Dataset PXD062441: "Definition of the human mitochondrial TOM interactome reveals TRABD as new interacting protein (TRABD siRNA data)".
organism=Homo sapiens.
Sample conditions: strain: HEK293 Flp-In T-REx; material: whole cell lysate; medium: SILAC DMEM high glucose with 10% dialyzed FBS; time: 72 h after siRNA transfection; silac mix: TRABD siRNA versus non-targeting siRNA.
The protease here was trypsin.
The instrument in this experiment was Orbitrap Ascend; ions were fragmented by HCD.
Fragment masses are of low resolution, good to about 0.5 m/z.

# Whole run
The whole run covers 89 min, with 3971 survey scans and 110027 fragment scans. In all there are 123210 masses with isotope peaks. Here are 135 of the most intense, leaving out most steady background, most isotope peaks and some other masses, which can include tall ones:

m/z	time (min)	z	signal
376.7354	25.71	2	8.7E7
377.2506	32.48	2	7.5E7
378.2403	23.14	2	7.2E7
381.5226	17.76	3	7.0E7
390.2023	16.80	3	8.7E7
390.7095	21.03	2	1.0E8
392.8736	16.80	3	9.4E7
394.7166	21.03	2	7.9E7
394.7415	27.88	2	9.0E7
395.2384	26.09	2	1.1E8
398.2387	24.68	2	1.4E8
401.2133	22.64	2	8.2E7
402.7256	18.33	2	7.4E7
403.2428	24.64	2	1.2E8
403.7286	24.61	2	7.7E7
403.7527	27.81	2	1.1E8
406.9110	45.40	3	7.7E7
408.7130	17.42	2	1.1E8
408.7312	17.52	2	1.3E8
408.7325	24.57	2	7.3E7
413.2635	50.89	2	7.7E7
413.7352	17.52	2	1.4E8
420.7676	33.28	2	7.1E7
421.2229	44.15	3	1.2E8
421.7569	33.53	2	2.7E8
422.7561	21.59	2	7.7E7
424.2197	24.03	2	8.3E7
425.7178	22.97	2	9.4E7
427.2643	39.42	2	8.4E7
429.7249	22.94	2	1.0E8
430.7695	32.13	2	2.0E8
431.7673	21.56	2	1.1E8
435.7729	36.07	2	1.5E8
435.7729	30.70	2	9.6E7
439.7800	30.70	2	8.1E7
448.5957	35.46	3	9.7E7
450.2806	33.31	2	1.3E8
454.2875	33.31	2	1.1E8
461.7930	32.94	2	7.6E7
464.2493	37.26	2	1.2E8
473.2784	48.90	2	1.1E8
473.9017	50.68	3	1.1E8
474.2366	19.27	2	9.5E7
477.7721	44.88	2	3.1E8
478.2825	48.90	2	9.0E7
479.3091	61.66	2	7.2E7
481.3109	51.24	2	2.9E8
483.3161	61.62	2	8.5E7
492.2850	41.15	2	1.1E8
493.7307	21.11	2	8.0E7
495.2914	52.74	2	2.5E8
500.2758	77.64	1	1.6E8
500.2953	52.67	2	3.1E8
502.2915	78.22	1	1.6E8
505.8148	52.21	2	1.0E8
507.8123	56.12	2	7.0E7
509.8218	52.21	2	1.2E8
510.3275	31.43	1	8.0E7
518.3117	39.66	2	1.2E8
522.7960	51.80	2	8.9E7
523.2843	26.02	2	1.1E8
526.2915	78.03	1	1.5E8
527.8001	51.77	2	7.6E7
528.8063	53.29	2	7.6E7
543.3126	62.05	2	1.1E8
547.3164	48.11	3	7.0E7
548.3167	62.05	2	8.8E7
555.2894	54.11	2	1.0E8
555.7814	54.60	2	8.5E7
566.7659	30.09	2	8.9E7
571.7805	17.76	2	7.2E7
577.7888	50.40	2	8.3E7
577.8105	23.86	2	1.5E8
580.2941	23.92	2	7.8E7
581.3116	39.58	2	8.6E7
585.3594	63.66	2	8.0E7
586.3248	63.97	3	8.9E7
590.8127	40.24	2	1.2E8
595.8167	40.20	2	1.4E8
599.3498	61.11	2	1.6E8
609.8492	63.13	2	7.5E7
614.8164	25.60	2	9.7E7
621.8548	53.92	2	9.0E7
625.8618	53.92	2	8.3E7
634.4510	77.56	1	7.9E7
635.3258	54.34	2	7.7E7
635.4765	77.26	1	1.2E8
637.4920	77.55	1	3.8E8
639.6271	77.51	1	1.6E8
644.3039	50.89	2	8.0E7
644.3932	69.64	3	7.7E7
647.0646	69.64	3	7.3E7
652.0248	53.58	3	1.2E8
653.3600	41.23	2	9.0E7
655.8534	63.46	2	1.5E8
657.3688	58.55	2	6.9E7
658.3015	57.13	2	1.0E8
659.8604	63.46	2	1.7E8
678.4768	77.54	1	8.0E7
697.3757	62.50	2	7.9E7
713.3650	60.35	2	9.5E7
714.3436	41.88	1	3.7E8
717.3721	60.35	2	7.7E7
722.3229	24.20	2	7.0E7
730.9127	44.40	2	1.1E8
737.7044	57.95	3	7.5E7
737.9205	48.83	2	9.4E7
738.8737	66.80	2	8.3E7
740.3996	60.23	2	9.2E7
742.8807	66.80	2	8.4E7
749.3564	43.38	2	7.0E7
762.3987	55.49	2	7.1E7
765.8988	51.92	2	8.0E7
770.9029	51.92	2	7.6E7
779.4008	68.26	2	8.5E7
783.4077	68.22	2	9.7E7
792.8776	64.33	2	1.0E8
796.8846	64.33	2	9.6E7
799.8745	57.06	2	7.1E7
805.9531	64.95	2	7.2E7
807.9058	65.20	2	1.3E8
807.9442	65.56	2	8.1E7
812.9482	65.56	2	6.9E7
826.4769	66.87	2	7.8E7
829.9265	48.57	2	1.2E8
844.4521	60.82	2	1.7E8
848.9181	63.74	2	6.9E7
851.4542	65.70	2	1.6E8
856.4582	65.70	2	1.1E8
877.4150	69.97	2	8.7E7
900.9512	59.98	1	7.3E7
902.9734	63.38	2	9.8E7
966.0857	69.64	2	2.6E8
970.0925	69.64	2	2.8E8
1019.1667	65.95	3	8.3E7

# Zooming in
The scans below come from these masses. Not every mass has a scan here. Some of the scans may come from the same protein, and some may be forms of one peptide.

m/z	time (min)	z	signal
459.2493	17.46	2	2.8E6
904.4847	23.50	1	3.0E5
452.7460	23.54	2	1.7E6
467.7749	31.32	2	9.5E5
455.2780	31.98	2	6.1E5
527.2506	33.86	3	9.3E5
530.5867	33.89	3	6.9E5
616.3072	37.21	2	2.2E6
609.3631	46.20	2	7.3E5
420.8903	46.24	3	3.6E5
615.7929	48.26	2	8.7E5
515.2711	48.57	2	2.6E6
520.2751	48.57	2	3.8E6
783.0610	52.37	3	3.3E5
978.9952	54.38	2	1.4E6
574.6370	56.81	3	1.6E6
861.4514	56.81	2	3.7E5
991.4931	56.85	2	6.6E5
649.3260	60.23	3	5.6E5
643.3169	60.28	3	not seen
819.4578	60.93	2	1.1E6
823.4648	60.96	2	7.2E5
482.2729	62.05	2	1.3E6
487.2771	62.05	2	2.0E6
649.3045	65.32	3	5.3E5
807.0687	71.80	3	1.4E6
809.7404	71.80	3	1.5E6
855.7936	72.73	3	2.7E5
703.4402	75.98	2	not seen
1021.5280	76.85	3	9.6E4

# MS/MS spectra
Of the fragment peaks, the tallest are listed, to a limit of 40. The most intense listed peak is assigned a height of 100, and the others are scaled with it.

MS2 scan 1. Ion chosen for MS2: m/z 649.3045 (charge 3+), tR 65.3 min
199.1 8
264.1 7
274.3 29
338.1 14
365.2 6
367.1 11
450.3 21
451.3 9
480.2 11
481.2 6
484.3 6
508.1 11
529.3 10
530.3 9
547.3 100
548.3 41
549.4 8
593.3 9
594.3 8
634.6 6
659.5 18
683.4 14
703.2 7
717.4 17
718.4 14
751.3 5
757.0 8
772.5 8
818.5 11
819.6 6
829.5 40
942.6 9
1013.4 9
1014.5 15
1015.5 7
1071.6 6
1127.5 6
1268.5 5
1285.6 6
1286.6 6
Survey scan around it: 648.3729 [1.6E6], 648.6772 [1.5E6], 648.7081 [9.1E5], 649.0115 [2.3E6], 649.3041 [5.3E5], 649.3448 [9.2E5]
First choice: C(cam)C(cam)LFPFGLHC(cam)TGMPIK(+8)
Posterior probability: 50%
Protein: Leucine--tRNA ligase, cytoplasmic (LARS1, Q9P2J5), if the peptide is right
Identified fragments:
  365.2 y3
  683.4 y12^2+
  757.0 y13^2+
  1268.5 y11

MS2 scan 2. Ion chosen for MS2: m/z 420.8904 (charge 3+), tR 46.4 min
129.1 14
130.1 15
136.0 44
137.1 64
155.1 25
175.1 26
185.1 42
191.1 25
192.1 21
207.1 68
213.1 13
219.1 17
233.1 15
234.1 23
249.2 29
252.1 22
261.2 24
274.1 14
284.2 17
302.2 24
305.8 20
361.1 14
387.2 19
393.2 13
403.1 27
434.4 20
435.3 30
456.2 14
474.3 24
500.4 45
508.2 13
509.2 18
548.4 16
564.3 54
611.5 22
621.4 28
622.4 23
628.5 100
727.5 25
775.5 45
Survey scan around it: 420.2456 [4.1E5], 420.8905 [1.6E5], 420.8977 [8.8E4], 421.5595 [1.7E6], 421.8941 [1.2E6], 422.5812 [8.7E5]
First choice: SFDK(+8)GPFATFK(+8)
Posterior probability: 99%
Protein: WD repeat-containing protein 82 (WDR82, Q6UXN9)
Identified fragments:
  137.1 y1-H2O
  155.1 y1
  207.1 a2
  284.2 y2-H2O
  302.2 y2
  403.1 y3
  456.2 y8^2+ or y4-H2O
  474.3 y4
  621.4 y5
  775.5 y7

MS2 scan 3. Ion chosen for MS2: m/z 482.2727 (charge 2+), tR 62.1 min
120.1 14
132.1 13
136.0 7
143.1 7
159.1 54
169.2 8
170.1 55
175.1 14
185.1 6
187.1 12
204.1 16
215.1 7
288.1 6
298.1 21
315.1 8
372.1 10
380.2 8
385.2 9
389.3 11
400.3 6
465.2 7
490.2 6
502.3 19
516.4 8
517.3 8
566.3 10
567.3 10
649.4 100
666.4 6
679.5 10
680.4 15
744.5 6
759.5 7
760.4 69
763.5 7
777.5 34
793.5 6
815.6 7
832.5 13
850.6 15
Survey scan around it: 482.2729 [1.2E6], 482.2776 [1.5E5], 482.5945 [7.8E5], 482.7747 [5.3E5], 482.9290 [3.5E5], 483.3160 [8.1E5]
First choice: WQFLTLR
Posterior probability: 99%
Protein: Leucine--tRNA ligase, cytoplasmic (LARS1, Q9P2J5)
Identified fragments:
  120.1 Imm-F
  175.1 y1
  288.1 y2
  298.1 b2-NH3
  315.1 b2
  389.3 y3
  502.3 y4
  649.4 y5
  759.5 y6-H2O
  760.4 y6-NH3
  777.5 y6

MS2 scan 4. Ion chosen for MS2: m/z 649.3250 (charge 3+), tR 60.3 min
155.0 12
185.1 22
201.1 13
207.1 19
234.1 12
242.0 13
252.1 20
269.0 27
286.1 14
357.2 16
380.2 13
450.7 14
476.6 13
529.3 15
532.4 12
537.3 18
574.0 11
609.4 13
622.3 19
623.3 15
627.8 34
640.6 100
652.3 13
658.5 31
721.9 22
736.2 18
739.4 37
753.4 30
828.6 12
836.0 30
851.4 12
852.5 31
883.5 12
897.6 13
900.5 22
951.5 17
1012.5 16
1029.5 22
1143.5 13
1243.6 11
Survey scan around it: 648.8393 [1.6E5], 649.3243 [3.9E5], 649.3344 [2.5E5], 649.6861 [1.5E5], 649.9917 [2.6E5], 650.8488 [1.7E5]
First choice: FQDLGAAYEVLSDSEK(+8)R(+10)
Posterior probability: 99%
Protein: DnaJ homolog subfamily B member 11 (DNAJB11, Q9UBS4)
Identified fragments:
  185.1 y1
  476.6 y8^2+
  537.3 y4
  622.3 y10^2+
  652.3 y5
  721.9 y13^2+
  739.4 y6
  836.0 y15^2+
  852.5 y7
  951.5 y8
  1243.6 y10

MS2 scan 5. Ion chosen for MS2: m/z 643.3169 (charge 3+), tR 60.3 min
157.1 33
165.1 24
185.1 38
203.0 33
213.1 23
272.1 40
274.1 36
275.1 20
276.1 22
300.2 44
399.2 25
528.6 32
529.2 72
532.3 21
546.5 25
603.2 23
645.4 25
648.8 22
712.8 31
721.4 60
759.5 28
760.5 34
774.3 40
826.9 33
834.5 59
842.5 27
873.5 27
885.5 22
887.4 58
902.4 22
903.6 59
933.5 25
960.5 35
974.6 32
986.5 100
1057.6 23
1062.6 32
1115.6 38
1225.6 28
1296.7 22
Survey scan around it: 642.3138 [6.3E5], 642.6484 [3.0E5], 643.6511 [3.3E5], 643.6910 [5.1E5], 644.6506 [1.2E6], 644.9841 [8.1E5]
Relative to scan 4, the neutral mass is about 18.02 Da lighter. Shifted by that mass, divided by the ion's charge: scan 4's y6 to 721.4, y7 to 834.5, y8 to 933.5, y10 to 1225.6, y13^2+ to 712.8.
First choice: FQDLGAAYEVLSDSEKR
Posterior probability: 99%
Protein: DnaJ homolog subfamily B member 11 (DNAJB11, Q9UBS4)
Identified fragments:
  157.1 y1-H2O
  276.1 b2
  532.3 y9^2+
  648.8 y11^2+
  712.8 y13^2+
  721.4 y6
  826.9 y15^2+
  834.5 y7
  933.5 y8
  1062.6 y9
  1225.6 y10
  1296.7 y11

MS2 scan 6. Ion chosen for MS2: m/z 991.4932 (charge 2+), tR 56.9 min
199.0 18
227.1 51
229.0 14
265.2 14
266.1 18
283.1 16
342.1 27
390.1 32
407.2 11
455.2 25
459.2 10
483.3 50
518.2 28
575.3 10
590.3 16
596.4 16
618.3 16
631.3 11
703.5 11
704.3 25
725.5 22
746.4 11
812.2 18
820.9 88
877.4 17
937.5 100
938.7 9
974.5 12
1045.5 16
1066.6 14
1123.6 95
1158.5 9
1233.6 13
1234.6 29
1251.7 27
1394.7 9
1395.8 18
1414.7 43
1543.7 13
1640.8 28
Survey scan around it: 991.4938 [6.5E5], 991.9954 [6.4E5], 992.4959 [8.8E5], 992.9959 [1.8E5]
First choice: IDLPEYQGEPDEISIQK(+8)
Posterior probability: 99%
Protein: Inosine triphosphate pyrophosphatase (ITPA, Q9BY32)
Identified fragments:
  229.0 b2
  265.2 y2-H2O
  266.1 y2-NH3
  283.1 y2
  342.1 b3
  483.3 y4
  596.4 y5
  725.5 y6
  820.9 y14^2+
  877.4 y15^2+
  937.5 y8
  938.7 y8 M+1
  1045.5 b9
  1066.6 y9
  1123.6 y10
  1233.6 y11-H2O
  1234.6 y11-NH3
  1251.7 y11
  1414.7 y12
  1543.7 y13
  1640.8 y14

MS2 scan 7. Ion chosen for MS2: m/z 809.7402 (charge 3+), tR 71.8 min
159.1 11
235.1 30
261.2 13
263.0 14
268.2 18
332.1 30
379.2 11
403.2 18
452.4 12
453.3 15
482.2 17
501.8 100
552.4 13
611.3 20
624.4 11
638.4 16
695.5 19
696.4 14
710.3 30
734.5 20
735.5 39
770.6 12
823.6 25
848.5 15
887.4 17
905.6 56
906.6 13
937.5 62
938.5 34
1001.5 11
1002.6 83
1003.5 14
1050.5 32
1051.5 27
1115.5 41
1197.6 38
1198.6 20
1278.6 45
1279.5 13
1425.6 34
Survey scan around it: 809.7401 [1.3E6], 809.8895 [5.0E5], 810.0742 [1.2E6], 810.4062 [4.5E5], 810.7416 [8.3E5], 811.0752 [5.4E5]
First choice: FSEAEHWLDYFPPLAIQDLK(+8)
Posterior probability: 90%
Protein: Leucine--tRNA ligase, cytoplasmic (LARS1, Q9P2J5)
Identified fragments:
  159.1 Imm-W
  235.1 b2
  268.2 y2
  453.3 y8^2+
  501.8 y9^2+
  624.4 y5
  695.5 y6
  887.4 b7
  905.6 y8
  906.6 y8 M+1
  1002.6 y9
  1003.5 y9 M+1
  1115.5 b9
  1278.6 b10
  1279.5 b10 M+1
  1425.6 b11

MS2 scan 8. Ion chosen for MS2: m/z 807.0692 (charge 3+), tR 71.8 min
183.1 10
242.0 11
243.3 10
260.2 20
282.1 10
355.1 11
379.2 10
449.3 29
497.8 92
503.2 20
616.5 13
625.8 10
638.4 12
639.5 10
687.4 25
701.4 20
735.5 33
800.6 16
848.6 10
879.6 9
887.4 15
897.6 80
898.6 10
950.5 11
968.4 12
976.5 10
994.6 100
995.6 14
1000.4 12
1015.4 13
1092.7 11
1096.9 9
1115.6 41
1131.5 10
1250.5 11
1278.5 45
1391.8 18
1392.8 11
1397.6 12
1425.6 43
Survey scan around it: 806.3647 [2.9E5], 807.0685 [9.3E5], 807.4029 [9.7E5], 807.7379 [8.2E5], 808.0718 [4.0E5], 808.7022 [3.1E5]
Against scan 7, the neutral mass is about 8.01 Da lighter. Recurring here: scan 7's b7, b9, b10 and b11. Shifted by that mass, divided by the ion's charge: that scan's y2 to 260.2, y5 to 616.5, y6 to 687.4, y8 to 897.6, y8^2+ to 449.3.
First choice: FSEAEHWLDYFPPLAIQDLK
Posterior probability: 99%
Protein: Leucine--tRNA ligase, cytoplasmic (LARS1, Q9P2J5)
Identified fragments:
  260.2 y2
  449.3 y8^2+
  497.8 y9^2+
  503.2 y4
  616.5 y5
  687.4 y6
  701.4 b6
  800.6 y7
  879.6 y8-H2O
  887.4 b7
  897.6 y8
  898.6 y8 M+1
  994.6 y9
  995.6 y9 M+1
  1000.4 b8
  1115.6 b9
  1278.5 b10
  1425.6 b11

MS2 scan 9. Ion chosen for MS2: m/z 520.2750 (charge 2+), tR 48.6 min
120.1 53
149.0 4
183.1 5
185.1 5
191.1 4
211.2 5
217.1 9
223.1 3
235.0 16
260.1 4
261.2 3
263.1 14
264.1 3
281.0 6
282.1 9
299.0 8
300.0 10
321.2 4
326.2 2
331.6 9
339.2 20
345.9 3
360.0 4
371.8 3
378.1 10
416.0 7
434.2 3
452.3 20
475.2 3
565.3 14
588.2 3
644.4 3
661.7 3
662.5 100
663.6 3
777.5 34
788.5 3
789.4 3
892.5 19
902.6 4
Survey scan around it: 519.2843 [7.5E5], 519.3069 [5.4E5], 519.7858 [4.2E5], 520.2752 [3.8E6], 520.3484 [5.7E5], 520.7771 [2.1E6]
First choice: FDDPLLGPR(+10)
Posterior probability: 99%
Protein: Leucine--tRNA ligase, cytoplasmic (LARS1, Q9P2J5)
Identified fragments:
  185.1 y1
  235.0 a2
  263.1 b2
  282.1 y2
  321.2 y3-H2O
  331.6 y6^2+
  339.2 y3
  360.0 b3-H2O
  378.1 b3
  434.2 y4-H2O
  452.3 y4
  475.2 b4
  565.3 y5
  588.2 b5
  644.4 y6-H2O
  662.5 y6
  663.6 y6 M+1
  777.5 y7
  892.5 y8

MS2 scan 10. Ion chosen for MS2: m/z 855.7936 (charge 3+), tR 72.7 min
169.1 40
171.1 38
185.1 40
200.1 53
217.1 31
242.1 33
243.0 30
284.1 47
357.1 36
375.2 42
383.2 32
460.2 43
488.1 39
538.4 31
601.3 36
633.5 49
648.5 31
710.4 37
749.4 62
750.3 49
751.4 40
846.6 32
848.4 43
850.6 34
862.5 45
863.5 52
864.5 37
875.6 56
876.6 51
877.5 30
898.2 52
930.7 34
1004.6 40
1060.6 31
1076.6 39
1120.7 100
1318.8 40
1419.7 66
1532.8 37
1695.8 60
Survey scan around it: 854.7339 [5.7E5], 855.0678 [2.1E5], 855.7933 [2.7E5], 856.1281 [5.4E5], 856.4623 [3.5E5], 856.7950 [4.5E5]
First choice: AVLMENIVYLTNSLELEHIEVK(+8)
Posterior probability: 99%
Protein: Leucine--tRNA ligase, cytoplasmic (LARS1, Q9P2J5)
Identified fragments:
  171.1 b2
  284.1 b3
  383.2 y3
  633.5 y5
  710.4 y12^2+
  848.4 y14^2+
  875.6 y7
  898.2 y15^2+
  1004.6 y8
  1318.8 y11
  1419.7 y12
  1532.8 y13
  1695.8 y14

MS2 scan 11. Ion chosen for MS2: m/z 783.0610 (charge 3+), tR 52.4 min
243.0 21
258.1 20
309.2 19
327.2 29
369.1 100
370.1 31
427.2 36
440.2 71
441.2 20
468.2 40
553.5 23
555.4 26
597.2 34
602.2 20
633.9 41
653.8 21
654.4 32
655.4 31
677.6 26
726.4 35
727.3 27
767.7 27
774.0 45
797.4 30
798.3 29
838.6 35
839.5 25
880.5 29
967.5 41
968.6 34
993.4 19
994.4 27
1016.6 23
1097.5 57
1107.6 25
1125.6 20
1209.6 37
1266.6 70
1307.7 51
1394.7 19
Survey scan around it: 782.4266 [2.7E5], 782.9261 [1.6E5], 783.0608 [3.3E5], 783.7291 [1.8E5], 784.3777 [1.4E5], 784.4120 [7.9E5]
First choice: EDK(+8)GTGVVTSVPSDSPDDIAALR(+10)
Posterior probability: 90%
Protein: Leucine--tRNA ligase, cytoplasmic (LARS1, Q9P2J5)
Identified fragments:
  369.1 y3
  370.1 y3 M+1
  440.2 y4
  441.2 y4 M+1
  553.5 y5
  633.9 y12^2+
  774.0 b16-H2O^2+
  880.5 y8
  967.5 y9
  1016.6 b21-H2O^2+
  1266.6 y12

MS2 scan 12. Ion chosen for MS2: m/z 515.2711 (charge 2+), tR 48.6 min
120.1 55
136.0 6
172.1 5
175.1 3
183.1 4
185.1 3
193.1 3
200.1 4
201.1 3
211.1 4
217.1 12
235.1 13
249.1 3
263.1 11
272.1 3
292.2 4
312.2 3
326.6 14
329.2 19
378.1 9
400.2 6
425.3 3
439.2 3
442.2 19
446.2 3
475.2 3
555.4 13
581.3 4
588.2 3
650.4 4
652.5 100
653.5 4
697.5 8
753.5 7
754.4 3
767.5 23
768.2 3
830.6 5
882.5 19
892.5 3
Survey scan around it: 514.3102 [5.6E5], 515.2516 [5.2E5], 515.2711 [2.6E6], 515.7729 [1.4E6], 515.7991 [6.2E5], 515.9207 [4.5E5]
Relative to scan 9, the neutral mass is about 10.01 Da lighter. The peaks in common include scan 9's b2, b3, b4 and b5. Shifted by that mass: scan 9's y1 to 175.1, y2 to 272.1, y3 to 329.2, y4 to 442.2, y5 to 555.4.
First choice: FDDPLLGPR
Posterior probability: 99%
Protein: Leucine--tRNA ligase, cytoplasmic (LARS1, Q9P2J5)
Identified fragments:
  175.1 y1
  235.1 a2
  263.1 b2
  272.1 y2
  312.2 y3-NH3
  326.6 y6^2+
  329.2 y3
  378.1 b3
  425.3 y4-NH3
  442.2 y4
  475.2 b4
  555.4 y5
  588.2 b5
  652.5 y6
  653.5 y6 M+1
  767.5 y7
  882.5 y8

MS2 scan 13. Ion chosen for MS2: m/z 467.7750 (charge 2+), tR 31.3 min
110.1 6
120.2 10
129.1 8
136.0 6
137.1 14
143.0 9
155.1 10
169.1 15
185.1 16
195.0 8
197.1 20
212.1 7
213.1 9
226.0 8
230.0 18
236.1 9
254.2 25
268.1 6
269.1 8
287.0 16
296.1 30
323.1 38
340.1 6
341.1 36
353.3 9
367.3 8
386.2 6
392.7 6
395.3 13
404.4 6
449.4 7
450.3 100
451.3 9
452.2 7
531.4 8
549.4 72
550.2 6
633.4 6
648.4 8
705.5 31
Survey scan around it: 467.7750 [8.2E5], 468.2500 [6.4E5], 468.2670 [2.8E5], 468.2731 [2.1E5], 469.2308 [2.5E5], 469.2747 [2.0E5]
First choice: DNGVVPVVK(+8)
Posterior probability: 99%
Protein: Leucine--tRNA ligase, cytoplasmic (LARS1, Q9P2J5)
Identified fragments:
  137.1 y1-H2O
  155.1 y1
  212.1 b2-H2O
  213.1 b2-NH3
  230.0 b2
  236.1 y2-H2O
  254.2 y2
  269.1 b3-H2O
  287.0 b3
  353.3 y3
  386.2 b4
  450.3 y4
  451.3 y4 M+1
  531.4 y5-H2O
  549.4 y5
  648.4 y6
  705.5 y7

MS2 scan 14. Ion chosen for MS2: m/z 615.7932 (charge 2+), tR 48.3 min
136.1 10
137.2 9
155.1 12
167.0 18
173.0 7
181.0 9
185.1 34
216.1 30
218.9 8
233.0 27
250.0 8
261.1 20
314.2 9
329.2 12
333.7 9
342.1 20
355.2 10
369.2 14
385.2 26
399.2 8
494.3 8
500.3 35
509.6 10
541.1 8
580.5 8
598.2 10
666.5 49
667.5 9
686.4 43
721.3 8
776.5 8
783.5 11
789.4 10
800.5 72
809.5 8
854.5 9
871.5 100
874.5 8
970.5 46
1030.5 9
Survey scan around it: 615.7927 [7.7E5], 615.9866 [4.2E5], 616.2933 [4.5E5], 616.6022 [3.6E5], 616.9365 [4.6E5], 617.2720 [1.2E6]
First choice: EMVANWDSLR(+10)
Posterior probability: 99%
Protein: Leucine--tRNA ligase, cytoplasmic (LARS1, Q9P2J5)
Identified fragments:
  185.1 y1
  233.0 a2
  261.1 b2
  342.1 b3-H2O
  385.2 y3
  500.3 y4
  686.4 y5
  800.5 y6
  871.5 y7
  970.5 y8

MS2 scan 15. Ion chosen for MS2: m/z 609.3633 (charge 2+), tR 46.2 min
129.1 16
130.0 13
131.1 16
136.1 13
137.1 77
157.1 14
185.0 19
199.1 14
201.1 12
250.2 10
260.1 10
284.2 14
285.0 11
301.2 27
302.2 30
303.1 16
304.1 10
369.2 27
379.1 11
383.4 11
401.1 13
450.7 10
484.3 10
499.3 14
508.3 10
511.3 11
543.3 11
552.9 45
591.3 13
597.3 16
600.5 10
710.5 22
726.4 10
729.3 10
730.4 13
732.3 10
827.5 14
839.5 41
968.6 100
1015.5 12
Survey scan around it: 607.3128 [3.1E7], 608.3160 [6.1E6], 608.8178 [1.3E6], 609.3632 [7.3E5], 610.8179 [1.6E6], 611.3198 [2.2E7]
First choice: LK(+8)EELIDAIR(+10)
Posterior probability: 99%
Protein: Protein enabled homolog (ENAH, Q8N8S7)
Identified fragments:
  185.0 y1
  250.2 b2
  369.2 y3
  379.1 b3
  484.3 y4
  508.3 b4
  552.9 y9^2+
  597.3 y5
  600.5 precursor-H2O^2+
  710.5 y6
  839.5 y7
  968.6 y8
  1015.5 b9-H2O

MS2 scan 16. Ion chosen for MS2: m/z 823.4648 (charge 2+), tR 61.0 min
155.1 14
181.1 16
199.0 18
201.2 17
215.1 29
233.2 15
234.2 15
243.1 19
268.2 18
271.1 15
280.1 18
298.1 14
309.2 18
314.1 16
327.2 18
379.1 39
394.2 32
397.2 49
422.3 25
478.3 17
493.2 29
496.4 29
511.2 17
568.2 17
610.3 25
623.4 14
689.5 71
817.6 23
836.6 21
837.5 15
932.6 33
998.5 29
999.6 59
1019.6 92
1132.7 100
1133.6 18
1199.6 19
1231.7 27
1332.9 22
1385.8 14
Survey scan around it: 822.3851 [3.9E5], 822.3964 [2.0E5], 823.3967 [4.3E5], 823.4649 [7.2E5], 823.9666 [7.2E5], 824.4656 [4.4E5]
First choice: ELATVLSDQPGLLGPK(+8)
Posterior probability: 99%
Protein: Nck-associated protein 1 (NCKAP1, Q9Y2A7)
Identified fragments:
  155.1 y1
  215.1 a2
  234.2 y2-H2O
  243.1 b2
  309.2 y3
  314.1 b3
  397.2 b4-H2O
  422.3 y4
  496.4 b5-H2O
  689.5 y7
  817.6 y8
  932.6 y9
  1019.6 y10
  1132.7 y11
  1133.6 y11 M+1
  1231.7 y12
  1332.9 y13
  1385.8 y14-H2O

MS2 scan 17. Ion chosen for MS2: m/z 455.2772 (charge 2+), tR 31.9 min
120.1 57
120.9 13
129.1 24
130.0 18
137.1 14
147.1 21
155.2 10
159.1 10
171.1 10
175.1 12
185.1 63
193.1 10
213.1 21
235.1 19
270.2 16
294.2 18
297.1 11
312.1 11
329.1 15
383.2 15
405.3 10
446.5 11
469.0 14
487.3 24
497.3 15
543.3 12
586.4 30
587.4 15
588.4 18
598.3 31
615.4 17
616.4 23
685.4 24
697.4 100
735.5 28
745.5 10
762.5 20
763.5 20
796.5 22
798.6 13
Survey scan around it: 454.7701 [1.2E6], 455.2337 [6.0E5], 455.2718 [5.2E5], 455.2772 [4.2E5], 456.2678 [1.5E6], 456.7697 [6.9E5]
First choice: LVVTNLDK(+8)
Posterior probability: 99%
Protein: Nck-associated protein 1 (NCKAP1, Q9Y2A7)
Identified fragments:
  137.1 y1-H2O
  155.2 y1
  185.1 a2
  213.1 b2
  270.2 y2
  294.2 b3-H2O
  312.1 b3
  383.2 y3
  446.5 precursor-H2O^2+
  497.3 y4
  598.3 y5
  697.4 y6
  796.5 y7

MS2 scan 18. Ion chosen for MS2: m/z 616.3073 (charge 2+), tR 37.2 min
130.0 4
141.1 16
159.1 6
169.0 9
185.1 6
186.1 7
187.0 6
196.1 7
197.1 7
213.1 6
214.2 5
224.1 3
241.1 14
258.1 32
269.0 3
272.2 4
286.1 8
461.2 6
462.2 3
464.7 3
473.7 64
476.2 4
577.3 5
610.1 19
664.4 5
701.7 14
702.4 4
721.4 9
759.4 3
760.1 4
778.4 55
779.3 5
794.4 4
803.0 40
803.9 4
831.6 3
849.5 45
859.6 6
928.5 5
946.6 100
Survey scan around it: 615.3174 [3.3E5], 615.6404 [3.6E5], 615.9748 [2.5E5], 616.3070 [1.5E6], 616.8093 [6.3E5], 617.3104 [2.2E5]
First choice: WVPAGGSTGFSR(+10)
Posterior probability: 99%
Protein: Protein enabled homolog (ENAH, Q8N8S7)
Identified fragments:
  185.1 y1
  258.1 a2
  272.2 y2
  286.1 b2
  473.7 y10^2+
  476.2 y4
  577.3 y5
  664.4 y6
  721.4 y7
  778.4 y8
  779.3 y8 M+1
  849.5 y9
  928.5 y10-H2O
  946.6 y10

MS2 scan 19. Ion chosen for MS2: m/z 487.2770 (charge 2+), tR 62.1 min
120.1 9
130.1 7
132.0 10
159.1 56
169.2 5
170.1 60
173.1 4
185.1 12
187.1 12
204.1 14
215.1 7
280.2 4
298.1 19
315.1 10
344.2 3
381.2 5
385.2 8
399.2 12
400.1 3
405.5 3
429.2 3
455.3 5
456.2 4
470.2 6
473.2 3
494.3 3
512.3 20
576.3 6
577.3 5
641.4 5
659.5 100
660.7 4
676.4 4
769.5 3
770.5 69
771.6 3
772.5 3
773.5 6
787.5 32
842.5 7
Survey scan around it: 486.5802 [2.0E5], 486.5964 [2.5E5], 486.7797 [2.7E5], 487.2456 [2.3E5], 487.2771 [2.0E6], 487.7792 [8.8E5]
Compared with scan 3, this peptide measures about 10.01 Da heavier. Shared peaks include scan 3's b2. Moved by the same mass: scan 3's y1 to 185.1, y3 to 399.2, y4 to 512.3, y5 to 659.5, y6 to 787.5.
First choice: WQFLTLR(+10)
Posterior probability: 99%
Protein: Leucine--tRNA ligase, cytoplasmic (LARS1, Q9P2J5)
Identified fragments:
  120.1 Imm-F
  185.1 y1
  280.2 y2-H2O
  298.1 b2-NH3 or y2
  315.1 b2
  381.2 y3-H2O
  399.2 y3
  400.1 y3 M+1
  494.3 y4-H2O
  512.3 y4
  641.4 y5-H2O
  659.5 y5
  660.7 y5 M+1
  676.4 b5
  769.5 y6-H2O
  772.5 b6-NH3
  787.5 y6

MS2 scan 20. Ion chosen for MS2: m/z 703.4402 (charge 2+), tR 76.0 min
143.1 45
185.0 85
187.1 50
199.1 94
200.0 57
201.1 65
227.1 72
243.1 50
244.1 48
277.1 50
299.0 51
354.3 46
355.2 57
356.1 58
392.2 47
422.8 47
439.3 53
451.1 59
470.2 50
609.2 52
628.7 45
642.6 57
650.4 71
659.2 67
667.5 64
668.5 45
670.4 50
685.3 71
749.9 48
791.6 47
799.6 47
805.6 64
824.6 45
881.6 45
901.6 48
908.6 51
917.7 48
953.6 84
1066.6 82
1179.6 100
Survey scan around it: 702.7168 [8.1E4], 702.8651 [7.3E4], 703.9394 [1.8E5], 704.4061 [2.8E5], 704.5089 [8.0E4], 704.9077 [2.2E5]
First choice: LLILEQLLDSIK(+8)
Posterior probability: 99%
Protein: HEAT repeat-containing protein 5A (HEATR5A, Q86XA9)
Identified fragments:
  199.1 a2
  227.1 b2
  355.2 y3
  470.2 y4
  824.6 y7
  953.6 y8
  1066.6 y9
  1179.6 y10

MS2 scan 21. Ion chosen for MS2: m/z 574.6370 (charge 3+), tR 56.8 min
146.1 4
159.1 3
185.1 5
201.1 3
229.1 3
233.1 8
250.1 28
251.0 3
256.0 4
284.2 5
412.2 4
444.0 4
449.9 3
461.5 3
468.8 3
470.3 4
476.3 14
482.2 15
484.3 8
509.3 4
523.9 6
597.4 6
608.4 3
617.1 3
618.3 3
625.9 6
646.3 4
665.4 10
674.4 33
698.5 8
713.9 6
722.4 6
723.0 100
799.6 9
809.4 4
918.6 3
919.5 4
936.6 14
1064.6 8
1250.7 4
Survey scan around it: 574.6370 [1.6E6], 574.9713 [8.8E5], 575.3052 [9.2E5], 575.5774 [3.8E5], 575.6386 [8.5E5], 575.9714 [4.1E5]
First choice: NYPPWQHTTLSVLR(+10)
Posterior probability: 99%
Protein: Leucine--tRNA ligase, cytoplasmic (LARS1, Q9P2J5)
Identified fragments:
  159.1 Imm-W
  185.1 y1
  250.1 a2
  468.8 y8^2+
  482.2 y12^3+
  484.3 y4
  523.9 y9-H2O^2+
  597.4 y5
  625.9 y10^2+
  665.4 y11-H2O^2+
  674.4 y11^2+
  698.5 y6
  723.0 y12^2+
  799.6 y7
  918.6 y8-H2O
  919.5 y8-NH3
  936.6 y8
  1064.6 y9
  1250.7 y10

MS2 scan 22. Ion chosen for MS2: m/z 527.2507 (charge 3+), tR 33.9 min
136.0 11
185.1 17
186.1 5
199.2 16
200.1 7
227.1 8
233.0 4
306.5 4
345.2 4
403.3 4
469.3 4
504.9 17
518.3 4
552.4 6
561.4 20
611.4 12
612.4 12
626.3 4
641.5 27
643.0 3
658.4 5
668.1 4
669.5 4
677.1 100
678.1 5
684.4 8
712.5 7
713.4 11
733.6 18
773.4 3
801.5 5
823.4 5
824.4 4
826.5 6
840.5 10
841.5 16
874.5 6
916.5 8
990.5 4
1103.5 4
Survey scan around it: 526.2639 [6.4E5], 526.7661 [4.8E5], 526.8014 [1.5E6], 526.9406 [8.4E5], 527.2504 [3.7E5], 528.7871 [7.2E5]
First choice: YNQATQTFHQWR
Posterior probability: 90%
Protein: Protein enabled homolog (ENAH, Q8N8S7)
Identified fragments:
  136.0 Imm-Y
  552.4 y8^2+
  561.4 b5-NH3
  626.3 y4
  773.4 y5
  874.5 y6
  1103.5 y8

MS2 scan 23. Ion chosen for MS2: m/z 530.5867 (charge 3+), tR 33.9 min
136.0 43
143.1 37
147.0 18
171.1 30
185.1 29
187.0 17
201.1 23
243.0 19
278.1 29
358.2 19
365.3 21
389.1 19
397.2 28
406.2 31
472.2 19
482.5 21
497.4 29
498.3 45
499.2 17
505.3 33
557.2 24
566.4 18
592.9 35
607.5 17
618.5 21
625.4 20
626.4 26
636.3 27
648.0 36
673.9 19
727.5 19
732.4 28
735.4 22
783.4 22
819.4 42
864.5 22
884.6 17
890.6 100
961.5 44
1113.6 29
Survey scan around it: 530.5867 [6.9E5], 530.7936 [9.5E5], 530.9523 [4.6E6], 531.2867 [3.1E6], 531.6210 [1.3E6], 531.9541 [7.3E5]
Relative to scan 22, this peptide measures about 10.01 Da heavier. Shifted by that mass, divided by the ion's charge: scan 22's y4 to 636.3, y5 to 783.4, y6 to 884.6, y8 to 1113.6, y8^2+ to 557.2.
First choice: YNQATQTFHQWR(+10)
Posterior probability: 99%
Protein: Protein enabled homolog (ENAH, Q8N8S7)
Identified fragments:
  136.0 Imm-Y
  185.1 y1
  278.1 b2
  389.1 b3-NH3
  406.2 b3
  557.2 y8^2+
  592.9 y9^2+
  636.3 y4
  648.0 y10-H2O^2+
  783.4 y5
  884.6 y6
  1113.6 y8

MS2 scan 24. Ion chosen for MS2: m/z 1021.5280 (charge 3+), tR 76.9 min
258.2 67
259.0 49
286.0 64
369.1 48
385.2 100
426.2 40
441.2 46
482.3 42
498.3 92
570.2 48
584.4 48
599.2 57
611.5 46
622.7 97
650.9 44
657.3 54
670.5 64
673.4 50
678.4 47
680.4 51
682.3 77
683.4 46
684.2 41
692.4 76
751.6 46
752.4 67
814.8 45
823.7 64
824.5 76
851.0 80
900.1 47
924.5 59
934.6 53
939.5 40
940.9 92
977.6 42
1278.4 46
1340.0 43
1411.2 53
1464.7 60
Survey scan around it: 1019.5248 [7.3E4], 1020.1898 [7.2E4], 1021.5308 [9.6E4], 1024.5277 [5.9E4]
First choice: no confident match

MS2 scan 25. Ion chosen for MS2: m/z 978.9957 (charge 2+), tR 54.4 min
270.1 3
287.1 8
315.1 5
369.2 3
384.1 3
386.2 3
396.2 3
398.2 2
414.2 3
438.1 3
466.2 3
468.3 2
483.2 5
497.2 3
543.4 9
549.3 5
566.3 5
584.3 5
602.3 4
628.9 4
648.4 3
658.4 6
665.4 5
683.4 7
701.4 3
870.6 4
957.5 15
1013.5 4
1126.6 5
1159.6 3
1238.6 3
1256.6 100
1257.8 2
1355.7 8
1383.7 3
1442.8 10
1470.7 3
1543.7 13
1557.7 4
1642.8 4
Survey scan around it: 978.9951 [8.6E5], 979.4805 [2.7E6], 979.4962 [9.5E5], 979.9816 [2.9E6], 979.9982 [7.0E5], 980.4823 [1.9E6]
First choice: GTGVVTSVPSDSPDDIAALR
Posterior probability: 99%
Protein: Leucine--tRNA ligase, cytoplasmic (LARS1, Q9P2J5)
Identified fragments:
  287.1 a4
  315.1 b4
  386.2 a5
  396.2 b5-H2O
  414.2 b5
  497.2 b6-H2O
  543.4 y5
  584.3 b7-H2O
  602.3 b7
  628.9 y12^2+
  658.4 y6
  683.4 b8-H2O
  701.4 b8
  870.6 y8
  957.5 y9
  1159.6 y11
  1238.6 y12-H2O
  1256.6 y12
  1257.8 y12 M+1
  1355.7 y13
  1442.8 y14
  1543.7 y15
  1642.8 y16

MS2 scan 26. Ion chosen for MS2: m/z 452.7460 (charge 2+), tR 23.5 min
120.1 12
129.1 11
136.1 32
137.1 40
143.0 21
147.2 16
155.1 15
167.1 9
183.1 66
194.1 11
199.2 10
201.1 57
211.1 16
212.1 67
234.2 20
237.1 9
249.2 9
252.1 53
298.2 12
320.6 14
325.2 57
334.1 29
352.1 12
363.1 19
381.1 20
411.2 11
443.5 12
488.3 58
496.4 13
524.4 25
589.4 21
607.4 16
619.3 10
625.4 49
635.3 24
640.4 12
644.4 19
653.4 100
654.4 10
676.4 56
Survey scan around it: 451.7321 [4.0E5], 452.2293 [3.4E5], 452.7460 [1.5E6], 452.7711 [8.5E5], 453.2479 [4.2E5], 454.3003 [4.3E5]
First choice: SLEPPEPK(+8)
Posterior probability: 95%
Protein: Uncharacterized protein C17orf107 (C17orf107, Q6ZR85)
Identified fragments:
  137.1 y1-H2O
  155.1 y1
  183.1 b2-H2O
  201.1 b2
  234.2 y2-H2O
  252.1 y2
  381.1 y3
  524.4 b5
  635.3 b6-H2O
  653.4 b6
  654.4 b6 M+1

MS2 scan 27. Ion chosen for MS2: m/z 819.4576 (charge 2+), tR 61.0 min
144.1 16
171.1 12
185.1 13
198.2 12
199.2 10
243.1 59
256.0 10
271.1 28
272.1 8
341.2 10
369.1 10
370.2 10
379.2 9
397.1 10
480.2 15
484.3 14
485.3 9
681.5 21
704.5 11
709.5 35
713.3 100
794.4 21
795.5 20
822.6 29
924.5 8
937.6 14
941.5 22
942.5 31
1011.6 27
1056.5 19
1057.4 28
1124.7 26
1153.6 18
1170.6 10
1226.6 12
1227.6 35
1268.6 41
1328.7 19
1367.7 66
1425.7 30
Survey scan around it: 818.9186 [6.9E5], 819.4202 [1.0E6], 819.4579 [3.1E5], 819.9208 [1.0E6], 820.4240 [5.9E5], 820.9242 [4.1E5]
Against scan 16, this peptide measures about 8.01 Da lighter. Shared peaks include that scan's b2. Moved by the same mass: scan 16's y7 to 681.5, y9 to 924.5, y10 to 1011.6, y11 to 1124.7.
First choice: ELATVLSDQPGLLGPK
Posterior probability: 90%
Protein: Nck-associated protein 1 (NCKAP1, Q9Y2A7)
Identified fragments:
  243.1 b2
  681.5 y7
  924.5 y9
  1011.6 y10
  1124.7 y11

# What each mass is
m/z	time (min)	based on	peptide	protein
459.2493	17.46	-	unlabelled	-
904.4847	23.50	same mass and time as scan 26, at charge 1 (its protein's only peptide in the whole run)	SLEPPEPK(+8)	C17orf107 (rests on one peptide)
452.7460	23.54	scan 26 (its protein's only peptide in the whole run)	SLEPPEPK(+8)	C17orf107 (rests on one peptide)
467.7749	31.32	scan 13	DNGVVPVVK(+8)	LARS1
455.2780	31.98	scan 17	LVVTNLDK(+8)	NCKAP1
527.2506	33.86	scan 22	YNQATQTFHQWR	ENAH
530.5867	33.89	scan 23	YNQATQTFHQWR(+10)	ENAH
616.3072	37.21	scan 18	WVPAGGSTGFSR(+10)	ENAH
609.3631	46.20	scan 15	LK(+8)EELIDAIR(+10)	ENAH
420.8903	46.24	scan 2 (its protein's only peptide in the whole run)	SFDK(+8)GPFATFK(+8)	WDR82 (rests on one peptide)
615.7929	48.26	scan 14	EMVANWDSLR(+10)	LARS1
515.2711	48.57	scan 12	FDDPLLGPR	LARS1
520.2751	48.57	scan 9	FDDPLLGPR(+10)	LARS1
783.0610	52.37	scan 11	EDK(+8)GTGVVTSVPSDSPDDIAALR(+10)	LARS1
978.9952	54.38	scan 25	GTGVVTSVPSDSPDDIAALR	LARS1
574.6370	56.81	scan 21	NYPPWQHTTLSVLR(+10)	LARS1
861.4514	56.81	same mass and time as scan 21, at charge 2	NYPPWQHTTLSVLR(+10)	LARS1
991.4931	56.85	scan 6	IDLPEYQGEPDEISIQK(+8)	ITPA
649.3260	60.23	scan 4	FQDLGAAYEVLSDSEK(+8)R(+10)	DNAJB11
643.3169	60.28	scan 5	FQDLGAAYEVLSDSEKR	DNAJB11
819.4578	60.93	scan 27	ELATVLSDQPGLLGPK	NCKAP1
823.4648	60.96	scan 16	ELATVLSDQPGLLGPK(+8)	NCKAP1
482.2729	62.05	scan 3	WQFLTLR	LARS1
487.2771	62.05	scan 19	WQFLTLR(+10)	LARS1
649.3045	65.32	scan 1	C(cam)C(cam)LFPFGLHC(cam)TGMPIK(+8) (uncertain)	LARS1, if the peptide is right
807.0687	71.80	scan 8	FSEAEHWLDYFPPLAIQDLK	LARS1
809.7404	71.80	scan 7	FSEAEHWLDYFPPLAIQDLK(+8)	LARS1
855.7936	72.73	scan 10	AVLMENIVYLTNSLELEHIEVK(+8)	LARS1
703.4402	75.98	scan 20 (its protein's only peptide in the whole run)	LLILEQLLDSIK(+8)	HEATR5A (rests on one peptide)
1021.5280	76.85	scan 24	unlabelled	-

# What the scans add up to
- Scans 3, 7, 8, 9, 10, 11, 12, 13, 14, 19, 21 and 25: 9 peptides of Leucine--tRNA ligase, cytoplasmic (LARS1, Q9P2J5). These scans cover residues 174-193, 220-226, 342-350, 382-404, 776-785, 943-956, 1018-1039 and 1118-1126 of its 1176 residues. Scan 1 may belong here too.
- Scans 15, 18, 22 and 23: 3 peptides of Protein enabled homolog (ENAH, Q8N8S7). These scans cover residues 23-34, 70-81 and 573-582 of its 591 residues.
- Scans 16, 17 and 27: 2 peptides of Nck-associated protein 1 (NCKAP1, Q9Y2A7). These scans cover residues 352-367 and 670-677 of its 1128 residues.